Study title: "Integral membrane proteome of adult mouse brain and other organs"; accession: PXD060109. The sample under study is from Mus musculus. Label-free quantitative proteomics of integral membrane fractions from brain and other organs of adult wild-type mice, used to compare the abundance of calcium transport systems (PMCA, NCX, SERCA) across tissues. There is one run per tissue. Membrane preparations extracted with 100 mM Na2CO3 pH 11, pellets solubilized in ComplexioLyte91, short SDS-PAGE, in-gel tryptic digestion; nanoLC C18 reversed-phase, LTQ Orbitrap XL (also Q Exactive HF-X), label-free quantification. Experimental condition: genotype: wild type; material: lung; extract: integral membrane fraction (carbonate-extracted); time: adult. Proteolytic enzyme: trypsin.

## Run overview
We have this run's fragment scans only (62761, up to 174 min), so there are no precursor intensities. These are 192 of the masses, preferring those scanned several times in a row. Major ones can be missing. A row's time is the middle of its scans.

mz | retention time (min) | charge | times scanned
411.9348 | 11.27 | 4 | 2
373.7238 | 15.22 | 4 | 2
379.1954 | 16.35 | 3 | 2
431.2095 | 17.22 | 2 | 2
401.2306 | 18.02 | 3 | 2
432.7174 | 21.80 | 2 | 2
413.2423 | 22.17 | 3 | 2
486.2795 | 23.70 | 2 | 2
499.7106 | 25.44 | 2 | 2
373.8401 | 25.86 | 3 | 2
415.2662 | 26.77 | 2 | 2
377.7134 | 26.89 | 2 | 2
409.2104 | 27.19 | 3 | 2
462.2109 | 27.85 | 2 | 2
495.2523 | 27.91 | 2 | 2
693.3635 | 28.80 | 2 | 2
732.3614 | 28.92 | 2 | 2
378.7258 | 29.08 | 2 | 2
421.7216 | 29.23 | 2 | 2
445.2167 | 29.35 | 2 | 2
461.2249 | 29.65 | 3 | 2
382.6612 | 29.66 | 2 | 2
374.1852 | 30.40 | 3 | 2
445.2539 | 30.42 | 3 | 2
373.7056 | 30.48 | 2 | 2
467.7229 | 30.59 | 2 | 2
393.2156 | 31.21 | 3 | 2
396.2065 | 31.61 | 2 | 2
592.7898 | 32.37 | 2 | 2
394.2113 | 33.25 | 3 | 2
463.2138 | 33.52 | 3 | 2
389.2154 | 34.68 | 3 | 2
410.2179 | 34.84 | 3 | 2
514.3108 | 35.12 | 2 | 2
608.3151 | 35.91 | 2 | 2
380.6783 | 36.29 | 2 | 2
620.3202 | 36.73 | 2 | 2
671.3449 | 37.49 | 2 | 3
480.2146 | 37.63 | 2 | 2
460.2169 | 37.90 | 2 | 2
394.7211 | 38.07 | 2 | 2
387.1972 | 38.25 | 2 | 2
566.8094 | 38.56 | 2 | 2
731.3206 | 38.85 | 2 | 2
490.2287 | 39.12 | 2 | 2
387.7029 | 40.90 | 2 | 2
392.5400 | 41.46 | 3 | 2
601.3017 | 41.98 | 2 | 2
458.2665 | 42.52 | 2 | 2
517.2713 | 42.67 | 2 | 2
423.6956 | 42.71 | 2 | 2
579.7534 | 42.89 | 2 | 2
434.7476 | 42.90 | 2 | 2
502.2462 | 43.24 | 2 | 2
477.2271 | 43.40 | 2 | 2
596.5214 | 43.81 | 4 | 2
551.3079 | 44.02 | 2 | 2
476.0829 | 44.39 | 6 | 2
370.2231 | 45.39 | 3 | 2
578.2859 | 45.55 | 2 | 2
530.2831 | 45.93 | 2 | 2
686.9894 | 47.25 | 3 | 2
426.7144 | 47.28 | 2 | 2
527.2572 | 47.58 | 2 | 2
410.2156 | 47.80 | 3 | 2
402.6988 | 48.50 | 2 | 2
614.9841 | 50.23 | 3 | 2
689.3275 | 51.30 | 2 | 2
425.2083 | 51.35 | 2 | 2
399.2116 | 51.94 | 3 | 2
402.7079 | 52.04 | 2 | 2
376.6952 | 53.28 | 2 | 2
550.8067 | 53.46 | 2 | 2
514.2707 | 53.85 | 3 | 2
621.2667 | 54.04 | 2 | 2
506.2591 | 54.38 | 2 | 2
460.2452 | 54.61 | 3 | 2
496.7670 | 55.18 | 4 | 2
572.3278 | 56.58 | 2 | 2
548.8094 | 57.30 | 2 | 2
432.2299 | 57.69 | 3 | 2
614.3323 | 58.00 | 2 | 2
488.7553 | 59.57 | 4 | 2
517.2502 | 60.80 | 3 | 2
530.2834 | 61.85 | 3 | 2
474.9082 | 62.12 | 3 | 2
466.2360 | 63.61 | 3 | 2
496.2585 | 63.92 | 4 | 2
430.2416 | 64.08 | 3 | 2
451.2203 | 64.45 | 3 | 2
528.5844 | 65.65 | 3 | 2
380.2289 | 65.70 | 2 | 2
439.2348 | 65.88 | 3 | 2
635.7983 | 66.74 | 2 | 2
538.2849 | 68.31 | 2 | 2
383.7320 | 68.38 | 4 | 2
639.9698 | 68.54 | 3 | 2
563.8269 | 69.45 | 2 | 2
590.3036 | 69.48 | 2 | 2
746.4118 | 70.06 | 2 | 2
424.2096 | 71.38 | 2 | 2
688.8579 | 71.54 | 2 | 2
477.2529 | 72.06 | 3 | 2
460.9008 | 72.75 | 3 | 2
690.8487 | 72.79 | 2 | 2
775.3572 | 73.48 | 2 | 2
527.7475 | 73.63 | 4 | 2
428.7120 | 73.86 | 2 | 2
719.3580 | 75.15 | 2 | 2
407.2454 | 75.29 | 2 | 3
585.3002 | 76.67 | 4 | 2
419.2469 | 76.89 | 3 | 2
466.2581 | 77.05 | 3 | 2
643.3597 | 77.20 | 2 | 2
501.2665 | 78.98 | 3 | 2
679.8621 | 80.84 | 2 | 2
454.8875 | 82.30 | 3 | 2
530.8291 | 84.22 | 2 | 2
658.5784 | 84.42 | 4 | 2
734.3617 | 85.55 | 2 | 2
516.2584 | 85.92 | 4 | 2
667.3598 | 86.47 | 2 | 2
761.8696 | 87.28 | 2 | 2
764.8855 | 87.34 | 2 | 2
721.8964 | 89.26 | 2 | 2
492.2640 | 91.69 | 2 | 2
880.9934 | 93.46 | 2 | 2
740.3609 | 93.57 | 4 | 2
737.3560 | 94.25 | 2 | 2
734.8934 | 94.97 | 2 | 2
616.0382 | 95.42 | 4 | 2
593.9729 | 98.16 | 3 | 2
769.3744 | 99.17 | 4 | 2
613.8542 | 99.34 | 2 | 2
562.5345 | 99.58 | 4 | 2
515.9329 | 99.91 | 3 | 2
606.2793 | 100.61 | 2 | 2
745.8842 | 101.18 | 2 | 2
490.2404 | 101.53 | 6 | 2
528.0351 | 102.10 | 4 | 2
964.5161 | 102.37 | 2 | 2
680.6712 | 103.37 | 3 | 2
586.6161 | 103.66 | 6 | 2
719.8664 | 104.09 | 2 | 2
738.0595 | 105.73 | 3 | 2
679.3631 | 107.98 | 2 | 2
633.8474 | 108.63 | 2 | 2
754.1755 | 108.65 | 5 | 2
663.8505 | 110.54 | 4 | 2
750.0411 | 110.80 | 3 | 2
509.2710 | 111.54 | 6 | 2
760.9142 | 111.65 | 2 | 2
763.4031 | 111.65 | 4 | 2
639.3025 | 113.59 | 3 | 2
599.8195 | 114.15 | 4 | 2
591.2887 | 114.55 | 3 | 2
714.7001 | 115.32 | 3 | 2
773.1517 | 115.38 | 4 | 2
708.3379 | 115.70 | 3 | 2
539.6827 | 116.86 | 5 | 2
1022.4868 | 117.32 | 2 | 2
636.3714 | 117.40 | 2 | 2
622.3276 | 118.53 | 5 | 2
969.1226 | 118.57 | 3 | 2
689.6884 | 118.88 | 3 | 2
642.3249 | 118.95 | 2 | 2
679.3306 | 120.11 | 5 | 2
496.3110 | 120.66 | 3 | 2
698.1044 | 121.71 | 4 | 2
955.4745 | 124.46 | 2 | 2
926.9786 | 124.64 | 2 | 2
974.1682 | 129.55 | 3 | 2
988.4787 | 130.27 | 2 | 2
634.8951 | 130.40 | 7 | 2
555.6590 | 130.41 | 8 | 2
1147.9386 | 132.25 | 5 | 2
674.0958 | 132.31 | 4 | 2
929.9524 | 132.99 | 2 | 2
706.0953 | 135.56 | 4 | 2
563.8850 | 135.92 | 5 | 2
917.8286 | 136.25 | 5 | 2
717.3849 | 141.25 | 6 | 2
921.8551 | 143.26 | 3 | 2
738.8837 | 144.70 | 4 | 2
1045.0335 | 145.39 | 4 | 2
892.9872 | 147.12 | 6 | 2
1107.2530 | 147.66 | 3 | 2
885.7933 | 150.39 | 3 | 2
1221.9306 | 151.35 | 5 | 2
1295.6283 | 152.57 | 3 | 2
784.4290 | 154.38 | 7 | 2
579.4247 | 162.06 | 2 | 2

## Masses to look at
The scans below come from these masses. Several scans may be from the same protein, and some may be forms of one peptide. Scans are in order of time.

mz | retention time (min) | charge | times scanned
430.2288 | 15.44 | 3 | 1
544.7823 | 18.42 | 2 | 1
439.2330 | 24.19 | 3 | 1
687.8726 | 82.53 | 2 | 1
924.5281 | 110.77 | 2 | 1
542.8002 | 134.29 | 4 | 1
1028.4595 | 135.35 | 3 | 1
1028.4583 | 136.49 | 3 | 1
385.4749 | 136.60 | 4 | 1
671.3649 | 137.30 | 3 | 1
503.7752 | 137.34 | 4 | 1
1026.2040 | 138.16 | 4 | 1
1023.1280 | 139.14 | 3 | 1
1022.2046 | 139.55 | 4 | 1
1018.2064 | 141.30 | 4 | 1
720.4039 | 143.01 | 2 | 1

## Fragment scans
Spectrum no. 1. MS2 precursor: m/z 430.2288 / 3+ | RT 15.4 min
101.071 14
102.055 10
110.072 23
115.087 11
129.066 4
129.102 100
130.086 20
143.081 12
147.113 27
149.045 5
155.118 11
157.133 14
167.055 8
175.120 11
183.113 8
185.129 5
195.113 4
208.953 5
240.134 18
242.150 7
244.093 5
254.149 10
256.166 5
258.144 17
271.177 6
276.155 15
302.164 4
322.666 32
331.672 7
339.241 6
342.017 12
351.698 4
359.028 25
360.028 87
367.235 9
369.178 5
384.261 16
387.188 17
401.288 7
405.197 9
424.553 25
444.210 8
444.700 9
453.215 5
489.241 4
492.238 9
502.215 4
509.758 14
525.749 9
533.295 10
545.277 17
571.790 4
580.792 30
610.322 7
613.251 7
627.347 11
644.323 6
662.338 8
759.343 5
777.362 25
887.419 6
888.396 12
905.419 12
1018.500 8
Putative peptide: KAALQDEKEQ(deam)K, probability 99%
Protein: Cytochrome P450 4B1 (Cyp4b1, Q64462)
Fragment ions:
101.071,Q immonium
102.055,E immonium
115.087,internal AA-CO
129.102,y1-H2O
130.086,y1-NH3
143.081,internal AA
147.113,y1
157.133,internal AL-CO
183.113,b2-NH3
185.129,internal AL
242.150,internal LQ
244.093,internal QD
254.149,b3-NH3
256.166,internal AAL
258.144,y4-H2O^2
271.177,b3
276.155,y2
322.666,y5-H2O^2
331.672,y5^2
367.235,b4-NH3
384.261,b4
387.188,y3-H2O
405.197,y3
424.553,p-NH3^3
444.210,y7-H2O^2
444.700,y7-NH3^2
453.215,y7^2
502.215,internal DEKE
509.758,y8^2
533.295,y4
545.277,y9^2
571.790,b10^2
580.792,y10^2
610.322,b6-NH3
627.347,b6
644.323,y5-H2O
662.338,y5
759.343,y6-H2O
777.362,y6
887.419,y7-H2O
888.396,y7-NH3
905.419,y7
1018.500,y8

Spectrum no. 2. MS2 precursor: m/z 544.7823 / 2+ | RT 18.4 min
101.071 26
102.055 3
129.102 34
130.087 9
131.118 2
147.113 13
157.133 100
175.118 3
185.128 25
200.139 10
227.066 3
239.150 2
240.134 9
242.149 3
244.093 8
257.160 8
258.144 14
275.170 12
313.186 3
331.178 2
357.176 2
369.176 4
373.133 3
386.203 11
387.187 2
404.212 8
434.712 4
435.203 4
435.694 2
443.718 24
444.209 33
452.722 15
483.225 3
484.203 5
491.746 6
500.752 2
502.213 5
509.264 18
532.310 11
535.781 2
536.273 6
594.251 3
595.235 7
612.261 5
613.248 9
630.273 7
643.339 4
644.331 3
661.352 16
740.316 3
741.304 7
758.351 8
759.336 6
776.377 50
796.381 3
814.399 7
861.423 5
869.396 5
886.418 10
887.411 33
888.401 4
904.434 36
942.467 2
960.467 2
Putative peptide: ALQDEKEQK, probability 99%
Protein: Cytochrome P450 4B1 (Cyp4b1, Q64462)
Fragment ions:
101.071,Q immonium
102.055,E immonium
129.102,y1-H2O
130.087,y1-NH3
147.113,y1
157.133,a2
185.128,b2
242.149,internal LQ
244.093,internal QD
257.160,y2-H2O
258.144,y2-NH3
275.170,y2
313.186,b3
331.178,y5^2
357.176,internal LQD
373.133,internal QDE
386.203,y3-H2O
387.187,y3-NH3
404.212,y3
443.718,y7-H2O^2
444.209,y7-NH3^2
452.722,y7^2
500.752,y8-NH3^2
502.213,internal DEKE
509.264,y8^2
532.310,y4
535.781,p-H2O^2
536.273,p-NH3^2
643.339,y5-H2O
644.331,y5-NH3
661.352,y5
776.377,y6
796.381,b7-H2O
814.399,b7
886.418,y7-H2O
887.411,y7-NH3
904.434,y7

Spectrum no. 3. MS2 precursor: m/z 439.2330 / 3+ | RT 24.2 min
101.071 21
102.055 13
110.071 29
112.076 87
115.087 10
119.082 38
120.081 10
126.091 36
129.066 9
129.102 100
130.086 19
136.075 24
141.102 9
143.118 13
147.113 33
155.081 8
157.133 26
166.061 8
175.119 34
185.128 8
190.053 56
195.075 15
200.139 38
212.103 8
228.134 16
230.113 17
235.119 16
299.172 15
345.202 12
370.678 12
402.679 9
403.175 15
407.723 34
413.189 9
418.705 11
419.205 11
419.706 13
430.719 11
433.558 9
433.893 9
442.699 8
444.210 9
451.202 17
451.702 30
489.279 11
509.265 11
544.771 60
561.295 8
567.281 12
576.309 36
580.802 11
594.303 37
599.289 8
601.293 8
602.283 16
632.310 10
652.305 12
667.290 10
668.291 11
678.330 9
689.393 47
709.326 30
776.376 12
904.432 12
Putative peptide: K(fo)AALQDEKEQK, probability 35% or something unlisted, probability 65%
Protein: Cytochrome P450 4B1 (Cyp4b1, Q64462), if the peptide is right
Fragment ions:
101.071,Q immonium
102.055,E immonium
129.102,a1
130.086,y1-NH3
147.113,y1
200.139,a2
228.134,b2
299.172,b3
433.558,p-NH3^3
433.893,p-NH3^3 13C
444.210,y7-NH3^2
509.265,y8^2
776.376,y6
904.432,y7

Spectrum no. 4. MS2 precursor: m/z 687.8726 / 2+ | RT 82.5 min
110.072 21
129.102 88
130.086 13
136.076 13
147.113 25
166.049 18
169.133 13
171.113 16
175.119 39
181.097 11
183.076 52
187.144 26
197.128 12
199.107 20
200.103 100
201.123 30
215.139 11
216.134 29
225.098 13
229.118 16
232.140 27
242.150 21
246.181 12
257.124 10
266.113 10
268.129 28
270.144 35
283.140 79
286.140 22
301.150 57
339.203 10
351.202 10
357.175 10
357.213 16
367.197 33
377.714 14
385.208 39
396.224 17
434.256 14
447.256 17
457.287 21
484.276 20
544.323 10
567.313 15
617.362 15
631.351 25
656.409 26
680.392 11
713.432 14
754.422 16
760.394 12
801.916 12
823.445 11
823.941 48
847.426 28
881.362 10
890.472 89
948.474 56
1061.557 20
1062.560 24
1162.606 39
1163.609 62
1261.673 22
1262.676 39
Putative peptide: (fo)-QLSKPVTFVDGR, probability 40% or something unlisted, probability 60%
Protein: Cytochrome P450 4B1 (Cyp4b1, Q64462), if the peptide is right
Fragment ions:
175.119,y1
232.140,y2
242.150,a2
270.144,b2
357.175,b3
890.472,y8

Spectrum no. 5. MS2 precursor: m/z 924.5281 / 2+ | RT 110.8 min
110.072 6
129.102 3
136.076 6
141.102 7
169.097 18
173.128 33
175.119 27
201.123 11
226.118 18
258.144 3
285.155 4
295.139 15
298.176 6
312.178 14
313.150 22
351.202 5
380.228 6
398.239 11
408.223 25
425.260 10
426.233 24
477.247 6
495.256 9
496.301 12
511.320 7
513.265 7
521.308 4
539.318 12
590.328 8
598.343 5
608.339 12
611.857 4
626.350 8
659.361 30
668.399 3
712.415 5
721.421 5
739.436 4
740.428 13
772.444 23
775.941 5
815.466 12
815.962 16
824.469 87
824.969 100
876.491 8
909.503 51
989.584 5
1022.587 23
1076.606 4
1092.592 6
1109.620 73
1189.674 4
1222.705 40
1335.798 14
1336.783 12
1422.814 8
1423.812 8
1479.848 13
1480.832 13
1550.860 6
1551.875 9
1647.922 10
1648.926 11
Putative peptide: SLPAGSLISLHIYALHR, probability 99%
Protein: Cytochrome P450 4B1 (Cyp4b1, Q64462)
Fragment ions:
110.072,H immonium
136.076,Y immonium
141.102,internal PA-CO
169.097,internal PA
173.128,a2
175.119,y1
201.123,b2
226.118,internal PAG
258.144,internal GSL
298.176,b3
312.178,y2
313.150,internal PAGS
351.202,b4-H2O
398.239,a5
408.223,b5-H2O
425.260,y3
426.233,b5
495.256,b6-H2O
496.301,y4
513.265,b6
539.318,internal PAGSLI
608.339,b7-H2O
611.857,y10^2
626.350,b7
659.361,y5
668.399,y11^2
721.421,b8-H2O
739.436,b8
740.428,y13^2
772.444,y6
775.941,y14^2
815.466,y15-H2O^2
815.962,y15-NH3^2
824.469,y15^2
824.969,y15^2 13C
909.503,y7
1022.587,y8
1076.606,b11
1092.592,y9-NH3
1109.620,y9
1222.705,y10
1335.798,y11
1422.814,y12
1423.812,y12 13C
1479.848,y13
1550.860,y14
1551.875,y14 13C
1647.922,y15
1648.926,y15 13C

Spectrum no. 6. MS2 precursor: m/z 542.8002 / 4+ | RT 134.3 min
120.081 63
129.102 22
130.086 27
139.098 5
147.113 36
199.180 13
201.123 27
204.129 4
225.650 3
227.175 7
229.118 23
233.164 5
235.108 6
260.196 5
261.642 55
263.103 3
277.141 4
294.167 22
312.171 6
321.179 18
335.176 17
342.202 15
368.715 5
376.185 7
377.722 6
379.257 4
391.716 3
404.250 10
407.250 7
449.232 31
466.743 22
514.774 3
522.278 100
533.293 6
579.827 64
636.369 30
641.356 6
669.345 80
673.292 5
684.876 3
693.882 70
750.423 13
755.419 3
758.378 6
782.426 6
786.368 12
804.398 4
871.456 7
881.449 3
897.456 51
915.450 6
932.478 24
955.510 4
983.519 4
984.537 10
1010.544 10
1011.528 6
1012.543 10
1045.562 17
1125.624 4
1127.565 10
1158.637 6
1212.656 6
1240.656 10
Putative peptide: RHLDFLDILLGARDESGIK, probability 99%
Protein: Cytochrome P450 4B1 (Cyp4b1, Q64462)
Fragment ions:
120.081,F immonium
129.102,y1-H2O
130.086,y1-NH3
147.113,y1
199.180,internal IL-CO
201.123,internal LD-CO
204.129,b3^2
227.175,internal IL
229.118,internal LD
235.108,internal DF-CO
260.196,y2
261.642,b4^2
263.103,internal DF
277.141,b2-NH3
294.167,b2
335.176,b5^2
342.202,internal LDI
376.185,internal LDF
379.257,a3
391.716,b6^2
404.250,y4
407.250,b3
449.232,b7^2
466.743,y9^2
514.774,y10-NH3^2
522.278,b4
533.293,y5
579.827,y11^2
636.369,y12^2
669.345,b5
684.876,y13-H2O^2
693.882,y13^2
750.423,y14^2
782.426,b6
897.456,b7
915.450,y9-NH3
932.478,y9
1010.544,b8
1045.562,y10
1158.637,y11

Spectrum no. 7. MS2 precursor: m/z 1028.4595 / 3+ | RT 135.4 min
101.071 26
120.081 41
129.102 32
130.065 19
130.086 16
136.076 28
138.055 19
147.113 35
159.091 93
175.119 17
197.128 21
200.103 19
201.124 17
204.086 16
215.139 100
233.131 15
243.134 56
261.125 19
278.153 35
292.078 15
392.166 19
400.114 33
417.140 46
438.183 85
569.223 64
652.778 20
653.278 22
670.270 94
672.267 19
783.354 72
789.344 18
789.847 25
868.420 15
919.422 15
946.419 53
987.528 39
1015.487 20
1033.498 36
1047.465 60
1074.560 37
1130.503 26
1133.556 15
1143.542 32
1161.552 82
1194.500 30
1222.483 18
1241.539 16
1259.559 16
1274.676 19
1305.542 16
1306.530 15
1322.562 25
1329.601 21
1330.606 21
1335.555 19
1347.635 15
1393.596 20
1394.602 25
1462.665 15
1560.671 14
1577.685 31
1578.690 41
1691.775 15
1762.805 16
Putative peptide: EILGDRDSFQWDDLAQM(ox)TYLTMC(cam)MK, probability 99%
Protein: Cytochrome P450 4B1 (Cyp4b1, Q64462)
Fragment ions:
101.071,Q immonium
120.081,F immonium
129.102,y1-H2O
130.086,y1-NH3
136.076,Y immonium
147.113,y1
159.091,W immonium
200.103,internal AQ
215.139,a2
243.134,b2
261.125,y2-NH3
278.153,y2
292.078,internal MC(cam)
417.140,internal WDD
438.183,y3
569.223,y4
652.778,y10-H2O^2
653.278,y10-H2O^2 13C
670.270,y5
783.354,y6
789.344,b13^2
789.847,b13^2 13C
868.420,b8-H2O
946.419,y7
1015.487,b9-H2O
1033.498,b9
1047.465,y8
1130.503,y9-CH4SO
1133.556,a10
1143.542,b10-H2O
1161.552,b10
1194.500,y9
1305.542,y10-NH3
1322.562,y10
1329.601,y11-CH4SO
1330.606,b11-NH3
1347.635,b11
1393.596,y11
1394.602,b23-H2O^2
1462.665,b12
1560.671,b13-NH3
1577.685,b13
1578.690,b13 13C

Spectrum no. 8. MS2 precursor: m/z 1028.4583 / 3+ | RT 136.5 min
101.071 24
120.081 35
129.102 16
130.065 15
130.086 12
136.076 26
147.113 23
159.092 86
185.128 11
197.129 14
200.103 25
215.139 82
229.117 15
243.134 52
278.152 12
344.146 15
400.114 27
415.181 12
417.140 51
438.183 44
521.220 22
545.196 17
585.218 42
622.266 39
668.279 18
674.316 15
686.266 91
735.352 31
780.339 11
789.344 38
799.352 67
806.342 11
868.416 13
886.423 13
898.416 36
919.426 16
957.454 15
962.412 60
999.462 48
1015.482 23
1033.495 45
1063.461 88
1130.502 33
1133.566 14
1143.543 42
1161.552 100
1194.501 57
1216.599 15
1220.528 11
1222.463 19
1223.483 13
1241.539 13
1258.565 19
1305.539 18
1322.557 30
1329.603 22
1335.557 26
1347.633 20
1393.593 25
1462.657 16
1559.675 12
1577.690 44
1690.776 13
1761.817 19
The same precursor as scan 7. A modification may sit on another residue here, which would move the fragments between the two sites. Recurring here: that scan's b13, b13^2, y1, y2, y3, y9, y10 and y11.
Putative peptide: EILGDRDSFQWDDLAQMTYLTM(ox)C(cam)MK, probability 99%
Protein: Cytochrome P450 4B1 (Cyp4b1, Q64462)
Fragment ions:
101.071,Q immonium
120.081,F immonium
129.102,y1-H2O
130.086,y1-NH3
136.076,Y immonium
147.113,y1
159.092,W immonium
185.128,internal LA
200.103,internal AQ
215.139,a2
229.117,internal DL
243.134,b2
278.152,y2
344.146,internal DDL
415.181,internal DDLA
417.140,internal WDD
438.183,y3
521.220,y4-CH4SO
545.196,internal QWDD
585.218,y4
622.266,y5-CH4SO
674.316,b11^2
686.266,y5
735.352,y6-CH4SO
780.339,b13-H2O^2
789.344,b13^2
799.352,y6
868.416,b8-H2O
886.423,b8
898.416,y7-CH4SO
962.412,y7
999.462,y8-CH4SO
1015.482,b9-H2O
1033.495,b9
1063.461,y8
1130.502,y9-CH4SO
1143.543,b10-H2O
1161.552,b10
1194.501,y9
1258.565,y10-CH4SO
1305.539,y10-NH3
1322.557,y10
1329.603,y11-CH4SO
1347.633,b11
1393.593,y11
1462.657,b12
1559.675,b13-H2O
1577.690,b13
1690.776,b14
1761.817,b15

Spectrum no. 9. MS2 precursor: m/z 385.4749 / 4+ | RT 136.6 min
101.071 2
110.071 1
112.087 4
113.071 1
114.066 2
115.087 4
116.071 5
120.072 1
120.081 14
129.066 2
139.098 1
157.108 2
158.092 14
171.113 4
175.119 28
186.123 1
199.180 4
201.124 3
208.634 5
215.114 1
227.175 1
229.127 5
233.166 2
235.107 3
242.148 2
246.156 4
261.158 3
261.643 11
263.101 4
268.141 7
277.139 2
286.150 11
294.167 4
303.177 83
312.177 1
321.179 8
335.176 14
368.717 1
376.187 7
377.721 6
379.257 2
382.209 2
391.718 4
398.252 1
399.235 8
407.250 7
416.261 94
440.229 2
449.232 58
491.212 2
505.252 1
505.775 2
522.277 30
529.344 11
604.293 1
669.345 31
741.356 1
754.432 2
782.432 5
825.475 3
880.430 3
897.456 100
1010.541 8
Compared with scan 6, this peptide measures about 629.30 Da lighter. Recurring here: that scan's b4^2, b5, b5^2, b6, b6^2, b7, b7^2 and b8. Shifted by that mass: scan 6's y9 to 303.177 (y3 here), y10 to 416.261 (y4 here), y11 to 529.344 (y5 here).
Putative peptide: RHLDFLDILLGAR, probability 99%
Protein: Cytochrome P450 4B1 (Cyp4b1, Q64462)
Fragment ions:
101.071,internal GA-CO
110.071,H immonium
112.087,R-NH3 immonium
120.081,F immonium
129.066,internal GA
157.108,y1-H2O
158.092,y1-NH3
171.113,internal LG
175.119,y1
199.180,internal IL-CO
208.634,y4^2
227.175,internal IL
229.127,y2-NH3
233.166,internal FL-CO
235.107,internal DF-CO
242.148,internal LGA
246.156,y2
261.158,internal FL
261.643,b4^2
263.101,internal DF
277.139,b2-NH3
286.150,y3-NH3
294.167,b2
303.177,y3
335.176,b5^2
376.187,internal LDF
379.257,a3
391.718,b6^2
398.252,y4-H2O
399.235,y4-NH3
407.250,b3
416.261,y4
440.229,b7-H2O^2
449.232,b7^2
491.212,internal DFLD
505.252,b4-NH3
505.775,b8^2
522.277,b4
529.344,y5
669.345,b5
754.432,a6
782.432,b6
880.430,b7-NH3
897.456,b7
1010.541,b8

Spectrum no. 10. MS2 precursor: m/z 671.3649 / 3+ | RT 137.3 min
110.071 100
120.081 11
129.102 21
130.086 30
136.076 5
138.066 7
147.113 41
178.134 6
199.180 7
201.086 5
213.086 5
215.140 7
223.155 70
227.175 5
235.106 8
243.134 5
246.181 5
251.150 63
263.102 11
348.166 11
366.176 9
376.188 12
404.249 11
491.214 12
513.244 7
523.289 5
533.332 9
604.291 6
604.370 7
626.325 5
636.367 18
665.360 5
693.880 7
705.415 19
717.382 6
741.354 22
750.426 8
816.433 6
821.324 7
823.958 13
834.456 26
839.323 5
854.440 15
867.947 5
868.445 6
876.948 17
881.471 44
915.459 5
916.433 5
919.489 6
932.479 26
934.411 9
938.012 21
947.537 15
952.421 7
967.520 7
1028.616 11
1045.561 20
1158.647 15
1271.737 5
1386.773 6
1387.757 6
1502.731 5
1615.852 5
Compared with scan 6, this peptide measures about 156.10 Da lighter. The peaks in common include that scan's y1, y4, y9, y10, y11, y12^2, y13^2 and y14^2. Moved by the same mass: that scan's b3 to 251.150 (b2 here), b4 to 366.176 (b3 here), b5 to 513.244 (b4 here), b6 to 626.325 (b5 here), b7 to 741.354 (b6 here).
Putative peptide: HLDFLDILLGARDESGIK, probability 99%
Protein: Cytochrome P450 4B1 (Cyp4b1, Q64462)
Fragment ions:
110.071,H immonium
120.081,F immonium
129.102,y1-H2O
130.086,y1-NH3
147.113,y1
199.180,internal IL-CO
223.155,a2
227.175,internal IL
235.106,internal DF-CO
251.150,b2
263.102,internal DF
348.166,b3-H2O
366.176,b3
376.188,internal LDF
404.249,y4
491.214,internal DFLD
513.244,b4
523.289,y10^2
626.325,b5
636.367,y12^2
665.360,p-H2O^3
693.880,y13^2
741.354,b6
750.426,y14^2
823.958,y15^2
854.440,b7
867.947,b16-H2O^2
868.445,b16-H2O^2 13C
876.948,b16^2
881.471,y16^2
915.459,y9-NH3
932.479,y9
938.012,y17^2
967.520,b8
1045.561,y10
1158.647,y11
1271.737,y12

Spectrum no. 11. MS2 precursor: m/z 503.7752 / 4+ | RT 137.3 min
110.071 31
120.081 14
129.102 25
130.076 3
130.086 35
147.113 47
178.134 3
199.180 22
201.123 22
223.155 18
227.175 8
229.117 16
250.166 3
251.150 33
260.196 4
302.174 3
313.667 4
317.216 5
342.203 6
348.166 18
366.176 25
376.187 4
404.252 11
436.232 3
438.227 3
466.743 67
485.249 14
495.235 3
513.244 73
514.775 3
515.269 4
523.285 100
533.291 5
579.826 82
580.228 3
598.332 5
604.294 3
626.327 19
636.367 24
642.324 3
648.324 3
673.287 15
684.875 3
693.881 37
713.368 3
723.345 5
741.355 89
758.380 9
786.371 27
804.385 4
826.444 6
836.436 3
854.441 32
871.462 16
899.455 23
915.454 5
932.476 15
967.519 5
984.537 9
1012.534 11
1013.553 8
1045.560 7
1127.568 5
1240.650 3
The same neutral mass as scan 10, in a different charge state and at about the same time. Recurring here: scan 10's b8, y1, y4, y9, y10, y10^2, y12^2 and y13^2.
Putative peptide: HLDFLDILLGARDESGIK, probability 99%
Protein: Cytochrome P450 4B1 (Cyp4b1, Q64462)
Fragment ions:
110.071,H immonium
120.081,F immonium
129.102,y1-H2O
130.086,y1-NH3
147.113,y1
199.180,internal IL-CO
201.123,internal LD-CO
223.155,a2
227.175,internal IL
229.117,internal LD
251.150,b2
260.196,y2
313.667,b5^2
317.216,y3
342.203,internal LDI
348.166,b3-H2O
366.176,b3
376.187,internal LDF
404.252,y4
438.227,y8^2
466.743,y9^2
485.249,a4
495.235,b4-H2O
513.244,b4
514.775,y10-NH3^2
523.285,y10^2
533.291,y5
579.826,y11^2
598.332,a5
626.327,b5
636.367,y12^2
648.324,y6
684.875,y13-H2O^2
693.881,y13^2
723.345,b6-H2O
741.355,b6
826.444,a7
854.441,b7
915.454,y9-NH3
932.476,y9
967.519,b8
1045.560,y10

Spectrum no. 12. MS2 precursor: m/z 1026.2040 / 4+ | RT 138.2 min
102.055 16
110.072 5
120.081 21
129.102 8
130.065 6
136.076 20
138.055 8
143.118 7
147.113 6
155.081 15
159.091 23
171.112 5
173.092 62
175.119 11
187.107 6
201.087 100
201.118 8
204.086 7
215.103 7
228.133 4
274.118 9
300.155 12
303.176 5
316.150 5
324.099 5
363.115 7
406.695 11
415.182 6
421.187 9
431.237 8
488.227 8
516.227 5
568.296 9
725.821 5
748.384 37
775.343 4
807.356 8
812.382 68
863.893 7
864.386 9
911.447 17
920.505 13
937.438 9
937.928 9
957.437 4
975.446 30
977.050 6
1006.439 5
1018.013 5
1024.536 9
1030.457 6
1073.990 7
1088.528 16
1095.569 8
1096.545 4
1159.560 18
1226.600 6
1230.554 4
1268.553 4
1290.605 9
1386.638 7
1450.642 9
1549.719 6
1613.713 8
Putative peptide: AEVDTFM(ox)FEGHDTTTSGISWFLYC(cam)MALYPM(ox)HQQR, probability 99%
Protein: Cytochrome P450 4B1 (Cyp4b1, Q64462)
Fragment ions:
102.055,E immonium
110.072,H immonium
120.081,F immonium
136.076,Y immonium
143.118,internal GI-CO
159.091,W immonium
171.112,internal GI
173.092,a2
175.119,y1
187.107,internal VD-CO
201.087,b2
215.103,internal VD
274.118,internal SW
300.155,b3
303.176,y2
316.150,internal VDT
324.099,internal YC(cam)
363.115,internal C(cam)MA
406.695,y6^2
415.182,b4
421.187,internal SWF
431.237,y3
488.227,y7^2
516.227,b5
568.296,y4
725.821,y11^2
748.384,y6-CH4SO
807.356,y12^2
812.382,y6
863.893,y13^2
911.447,y7-CH4SO
937.438,y14^2
975.446,y7
1024.536,y8-CH4SO
1030.457,y15^2
1073.990,y16^2
1088.528,y8
1095.569,y9-CH4SO
1159.560,y9
1290.605,y10
1386.638,y11-CH4SO
1450.642,y11
1613.713,y12

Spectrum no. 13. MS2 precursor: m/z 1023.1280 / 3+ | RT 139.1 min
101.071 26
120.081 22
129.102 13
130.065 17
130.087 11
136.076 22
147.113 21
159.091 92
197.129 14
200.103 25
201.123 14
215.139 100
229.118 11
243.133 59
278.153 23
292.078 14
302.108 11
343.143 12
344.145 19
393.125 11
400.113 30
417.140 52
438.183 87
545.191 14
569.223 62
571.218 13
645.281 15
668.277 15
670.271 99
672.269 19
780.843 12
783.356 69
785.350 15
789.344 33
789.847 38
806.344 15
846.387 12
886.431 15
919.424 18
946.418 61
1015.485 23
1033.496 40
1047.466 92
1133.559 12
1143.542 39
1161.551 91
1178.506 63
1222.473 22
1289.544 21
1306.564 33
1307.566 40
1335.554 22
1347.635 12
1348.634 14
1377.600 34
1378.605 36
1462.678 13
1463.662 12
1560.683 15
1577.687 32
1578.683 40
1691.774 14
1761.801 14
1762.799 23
Compared with scan 8, the neutral mass is about 15.99 Da lighter. Recurring here: scan 8's b10, b11, b13, b13^2, b15, y1, y2 and y3. Moved by the same mass: scan 8's y4 to 569.223, y5 to 670.271, y6 to 783.356, y7 to 946.418, y8 to 1047.466.
Putative peptide: EILGDRDSFQWDDLAQMTYLTMC(cam)MK, probability 99%
Protein: Cytochrome P450 4B1 (Cyp4b1, Q64462)
Fragment ions:
101.071,Q immonium
120.081,F immonium
129.102,y1-H2O
130.087,y1-NH3
136.076,Y immonium
147.113,y1
159.091,W immonium
200.103,internal AQ
201.123,internal DL-CO
215.139,a2
229.118,internal DL
243.133,b2
278.153,y2
292.078,internal MC(cam)
344.145,internal DDL
393.125,internal TMC(cam)
417.140,internal WDD
438.183,y3
569.223,y4
670.271,y5
783.356,y6
789.344,b13^2
789.847,b13^2 13C
886.431,b8
946.418,y7
1015.485,b9-H2O
1033.496,b9
1047.466,y8
1133.559,a10
1143.542,b10-H2O
1161.551,b10
1178.506,y9
1289.544,y10-NH3
1306.564,y10
1307.566,y10 13C
1347.635,b11
1348.634,b11 13C
1377.600,y11
1378.605,y11 13C
1577.687,b13
1578.683,b13 13C
1761.801,b15
1762.799,b15 13C

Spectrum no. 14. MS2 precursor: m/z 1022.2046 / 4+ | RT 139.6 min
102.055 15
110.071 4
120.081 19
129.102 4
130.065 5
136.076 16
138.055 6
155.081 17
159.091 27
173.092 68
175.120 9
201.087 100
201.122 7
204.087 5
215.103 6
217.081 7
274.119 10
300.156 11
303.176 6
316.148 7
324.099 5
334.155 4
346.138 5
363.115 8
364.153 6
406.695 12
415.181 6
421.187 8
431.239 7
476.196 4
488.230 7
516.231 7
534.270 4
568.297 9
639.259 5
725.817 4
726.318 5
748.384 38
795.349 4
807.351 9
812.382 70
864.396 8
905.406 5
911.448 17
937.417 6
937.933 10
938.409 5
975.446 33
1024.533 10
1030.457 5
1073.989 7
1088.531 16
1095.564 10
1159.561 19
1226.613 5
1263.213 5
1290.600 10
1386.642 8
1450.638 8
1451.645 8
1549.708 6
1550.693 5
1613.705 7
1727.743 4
Relative to scan 12, the neutral mass is about 16.00 Da lighter. Recurring here: that scan's y10, y11, y11^2, y12, y12^2, y14^2, y15^2 and y16^2.
Putative peptide: AEVDTFMFEGHDTTTSGISWFLYC(cam)MALYPM(ox)HQQR, probability 99%
Protein: Cytochrome P450 4B1 (Cyp4b1, Q64462)
Fragment ions:
102.055,E immonium
110.071,H immonium
120.081,F immonium
136.076,Y immonium
159.091,W immonium
173.092,a2
175.120,y1
201.087,b2
201.122,internal IS
215.103,internal VD
217.081,internal DT
274.119,internal SW
300.156,b3
303.176,y2
316.148,internal VDT
324.099,internal YC(cam)
334.155,internal WF
346.138,internal DTF-H2O
363.115,internal C(cam)MA
364.153,internal DTF
406.695,y6^2
415.181,b4
421.187,internal SWF
431.239,y3
476.196,internal C(cam)MAL
488.230,y7^2
516.231,b5
534.270,internal ISWF
568.297,y4
725.817,y11^2
726.318,y11^2 13C
748.384,y6-CH4SO
795.349,y6-NH3
807.351,y12^2
812.382,y6
911.448,y7-CH4SO
937.417,y14^2
975.446,y7
1024.533,y8-CH4SO
1030.457,y15^2
1073.989,y16^2
1088.531,y8
1095.564,y9-CH4SO
1159.561,y9
1226.613,y10-CH4SO
1290.600,y10
1386.642,y11-CH4SO
1450.638,y11
1451.645,y11 13C
1549.708,y12-CH4SO
1613.705,y12

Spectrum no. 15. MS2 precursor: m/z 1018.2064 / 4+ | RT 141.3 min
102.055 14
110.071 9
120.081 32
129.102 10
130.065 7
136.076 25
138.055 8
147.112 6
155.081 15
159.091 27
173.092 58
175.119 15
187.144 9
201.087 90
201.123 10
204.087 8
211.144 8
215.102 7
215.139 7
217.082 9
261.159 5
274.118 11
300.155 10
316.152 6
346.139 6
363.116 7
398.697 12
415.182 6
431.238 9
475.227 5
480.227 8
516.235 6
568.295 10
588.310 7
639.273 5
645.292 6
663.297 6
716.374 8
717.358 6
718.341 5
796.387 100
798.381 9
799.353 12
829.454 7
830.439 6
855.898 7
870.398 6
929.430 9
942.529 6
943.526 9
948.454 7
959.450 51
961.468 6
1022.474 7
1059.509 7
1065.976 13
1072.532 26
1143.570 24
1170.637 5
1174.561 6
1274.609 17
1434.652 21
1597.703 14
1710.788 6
Compared with scan 14, this peptide measures about 15.99 Da lighter. Shared peaks include scan 14's b2, b3, b4, b5, y1, y3 and y4. Shifted by that mass, divided by the ion's charge: that scan's y6 to 796.387, y6^2 to 398.697, y7 to 959.450, y7^2 to 480.227, y8 to 1072.532.
Putative peptide: AEVDTFMFEGHDTTTSGISWFLYC(cam)MALYPMHQQR, probability 99%
Protein: Cytochrome P450 4B1 (Cyp4b1, Q64462)
Fragment ions:
102.055,E immonium
110.071,H immonium
120.081,F immonium
136.076,Y immonium
159.091,W immonium
173.092,a2
175.119,y1
201.087,b2
201.123,internal IS
215.102,internal VD
217.082,internal DT
261.159,internal FL
274.118,internal SW
300.155,b3
316.152,internal VDT
363.116,internal C(cam)MA
398.697,y6^2
415.182,b4
431.238,y3
480.227,y7^2
516.235,b5
568.295,y4
645.292,b6-H2O
663.297,b6
796.387,y6
799.353,y12^2
855.898,y13^2
929.430,y14^2
959.450,y7
1022.474,y15^2
1065.976,y16^2
1072.532,y8
1143.570,y9
1274.609,y10
1434.652,y11
1597.703,y12
1710.788,y13

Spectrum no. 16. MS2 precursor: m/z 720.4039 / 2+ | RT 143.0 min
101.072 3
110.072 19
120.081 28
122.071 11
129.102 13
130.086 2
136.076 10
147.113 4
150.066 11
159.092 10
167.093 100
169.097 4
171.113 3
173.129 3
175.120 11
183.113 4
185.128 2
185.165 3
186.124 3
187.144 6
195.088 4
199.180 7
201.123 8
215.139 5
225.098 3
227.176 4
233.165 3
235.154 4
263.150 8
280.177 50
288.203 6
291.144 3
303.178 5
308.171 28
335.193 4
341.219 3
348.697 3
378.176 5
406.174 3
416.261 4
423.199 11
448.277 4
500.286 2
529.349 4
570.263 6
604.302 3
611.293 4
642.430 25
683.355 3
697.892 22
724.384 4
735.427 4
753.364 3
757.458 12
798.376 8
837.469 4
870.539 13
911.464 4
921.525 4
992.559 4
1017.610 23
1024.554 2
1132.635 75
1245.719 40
Relative to scan 9, this peptide measures about 99.08 Da lighter. Shared peaks include scan 9's y1, y3, y4 and y5. Moved by the same mass: that scan's b3 to 308.171 (b2 here), b4 to 423.199 (b3 here), b5 to 570.263 (b4 here), b6 to 683.355 (b5 here), b7 to 798.376 (b6 here).
Putative peptide: H(cam)LDFLDILLGAR, probability 75% or (cam)-HLDFLDILLGAR, probability 15%
The site of the modification is ambiguous.
Protein: Cytochrome P450 4B1 (Cyp4b1, Q64462)
Fragment ions under the best match:
110.072,H immonium
120.081,F immonium
167.093,a1
171.113,internal LG
175.120,y1
199.180,internal IL-CO
227.176,internal IL
280.177,a2
303.178,y3
308.171,b2
416.261,y4
423.199,b3
529.349,y5
570.263,b4
642.430,y6
683.355,b5
757.458,y7
798.376,b6
870.539,y8
911.464,b7
1017.610,y9
1024.554,b8
1132.635,y10
1245.719,y11

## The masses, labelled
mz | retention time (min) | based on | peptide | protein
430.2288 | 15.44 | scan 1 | KAALQDEKEQ(deam)K | Cyp4b1
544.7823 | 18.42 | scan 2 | ALQDEKEQK | Cyp4b1
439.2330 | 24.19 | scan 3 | K(fo)AALQDEKEQK (only a guess) | Cyp4b1, if the peptide is right
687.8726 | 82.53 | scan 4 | (fo)-QLSKPVTFVDGR (only a guess) | Cyp4b1, if the peptide is right
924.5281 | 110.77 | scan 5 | SLPAGSLISLHIYALHR | Cyp4b1
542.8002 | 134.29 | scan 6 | RHLDFLDILLGARDESGIK | Cyp4b1
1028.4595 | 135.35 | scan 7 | EILGDRDSFQWDDLAQM(ox)TYLTMC(cam)MK | Cyp4b1
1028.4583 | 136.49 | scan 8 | EILGDRDSFQWDDLAQMTYLTM(ox)C(cam)MK | Cyp4b1
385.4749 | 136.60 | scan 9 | RHLDFLDILLGAR | Cyp4b1
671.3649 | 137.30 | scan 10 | HLDFLDILLGARDESGIK | Cyp4b1
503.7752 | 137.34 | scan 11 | HLDFLDILLGARDESGIK | Cyp4b1
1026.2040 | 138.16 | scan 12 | AEVDTFM(ox)FEGHDTTTSGISWFLYC(cam)MALYPM(ox)HQQR | Cyp4b1
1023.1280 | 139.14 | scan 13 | EILGDRDSFQWDDLAQMTYLTMC(cam)MK | Cyp4b1
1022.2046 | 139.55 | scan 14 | AEVDTFMFEGHDTTTSGISWFLYC(cam)MALYPM(ox)HQQR | Cyp4b1
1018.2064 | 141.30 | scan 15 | AEVDTFMFEGHDTTTSGISWFLYC(cam)MALYPMHQQR | Cyp4b1
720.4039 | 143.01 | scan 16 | H(cam)LDFLDILLGAR (site uncertain) | Cyp4b1

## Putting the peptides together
- Scans 1, 2, 5, 6, 7, 8, 9, 10, 11, 12, 13, 14, 15 and 16: 9 peptides of Cytochrome P450 4B1 (Cyp4b1, Q64462). These scans cover residues 265-275, 281-299, 307-340, 347-371 and 398-414 of its 511 residues. Scans 3 and 4 may belong here too.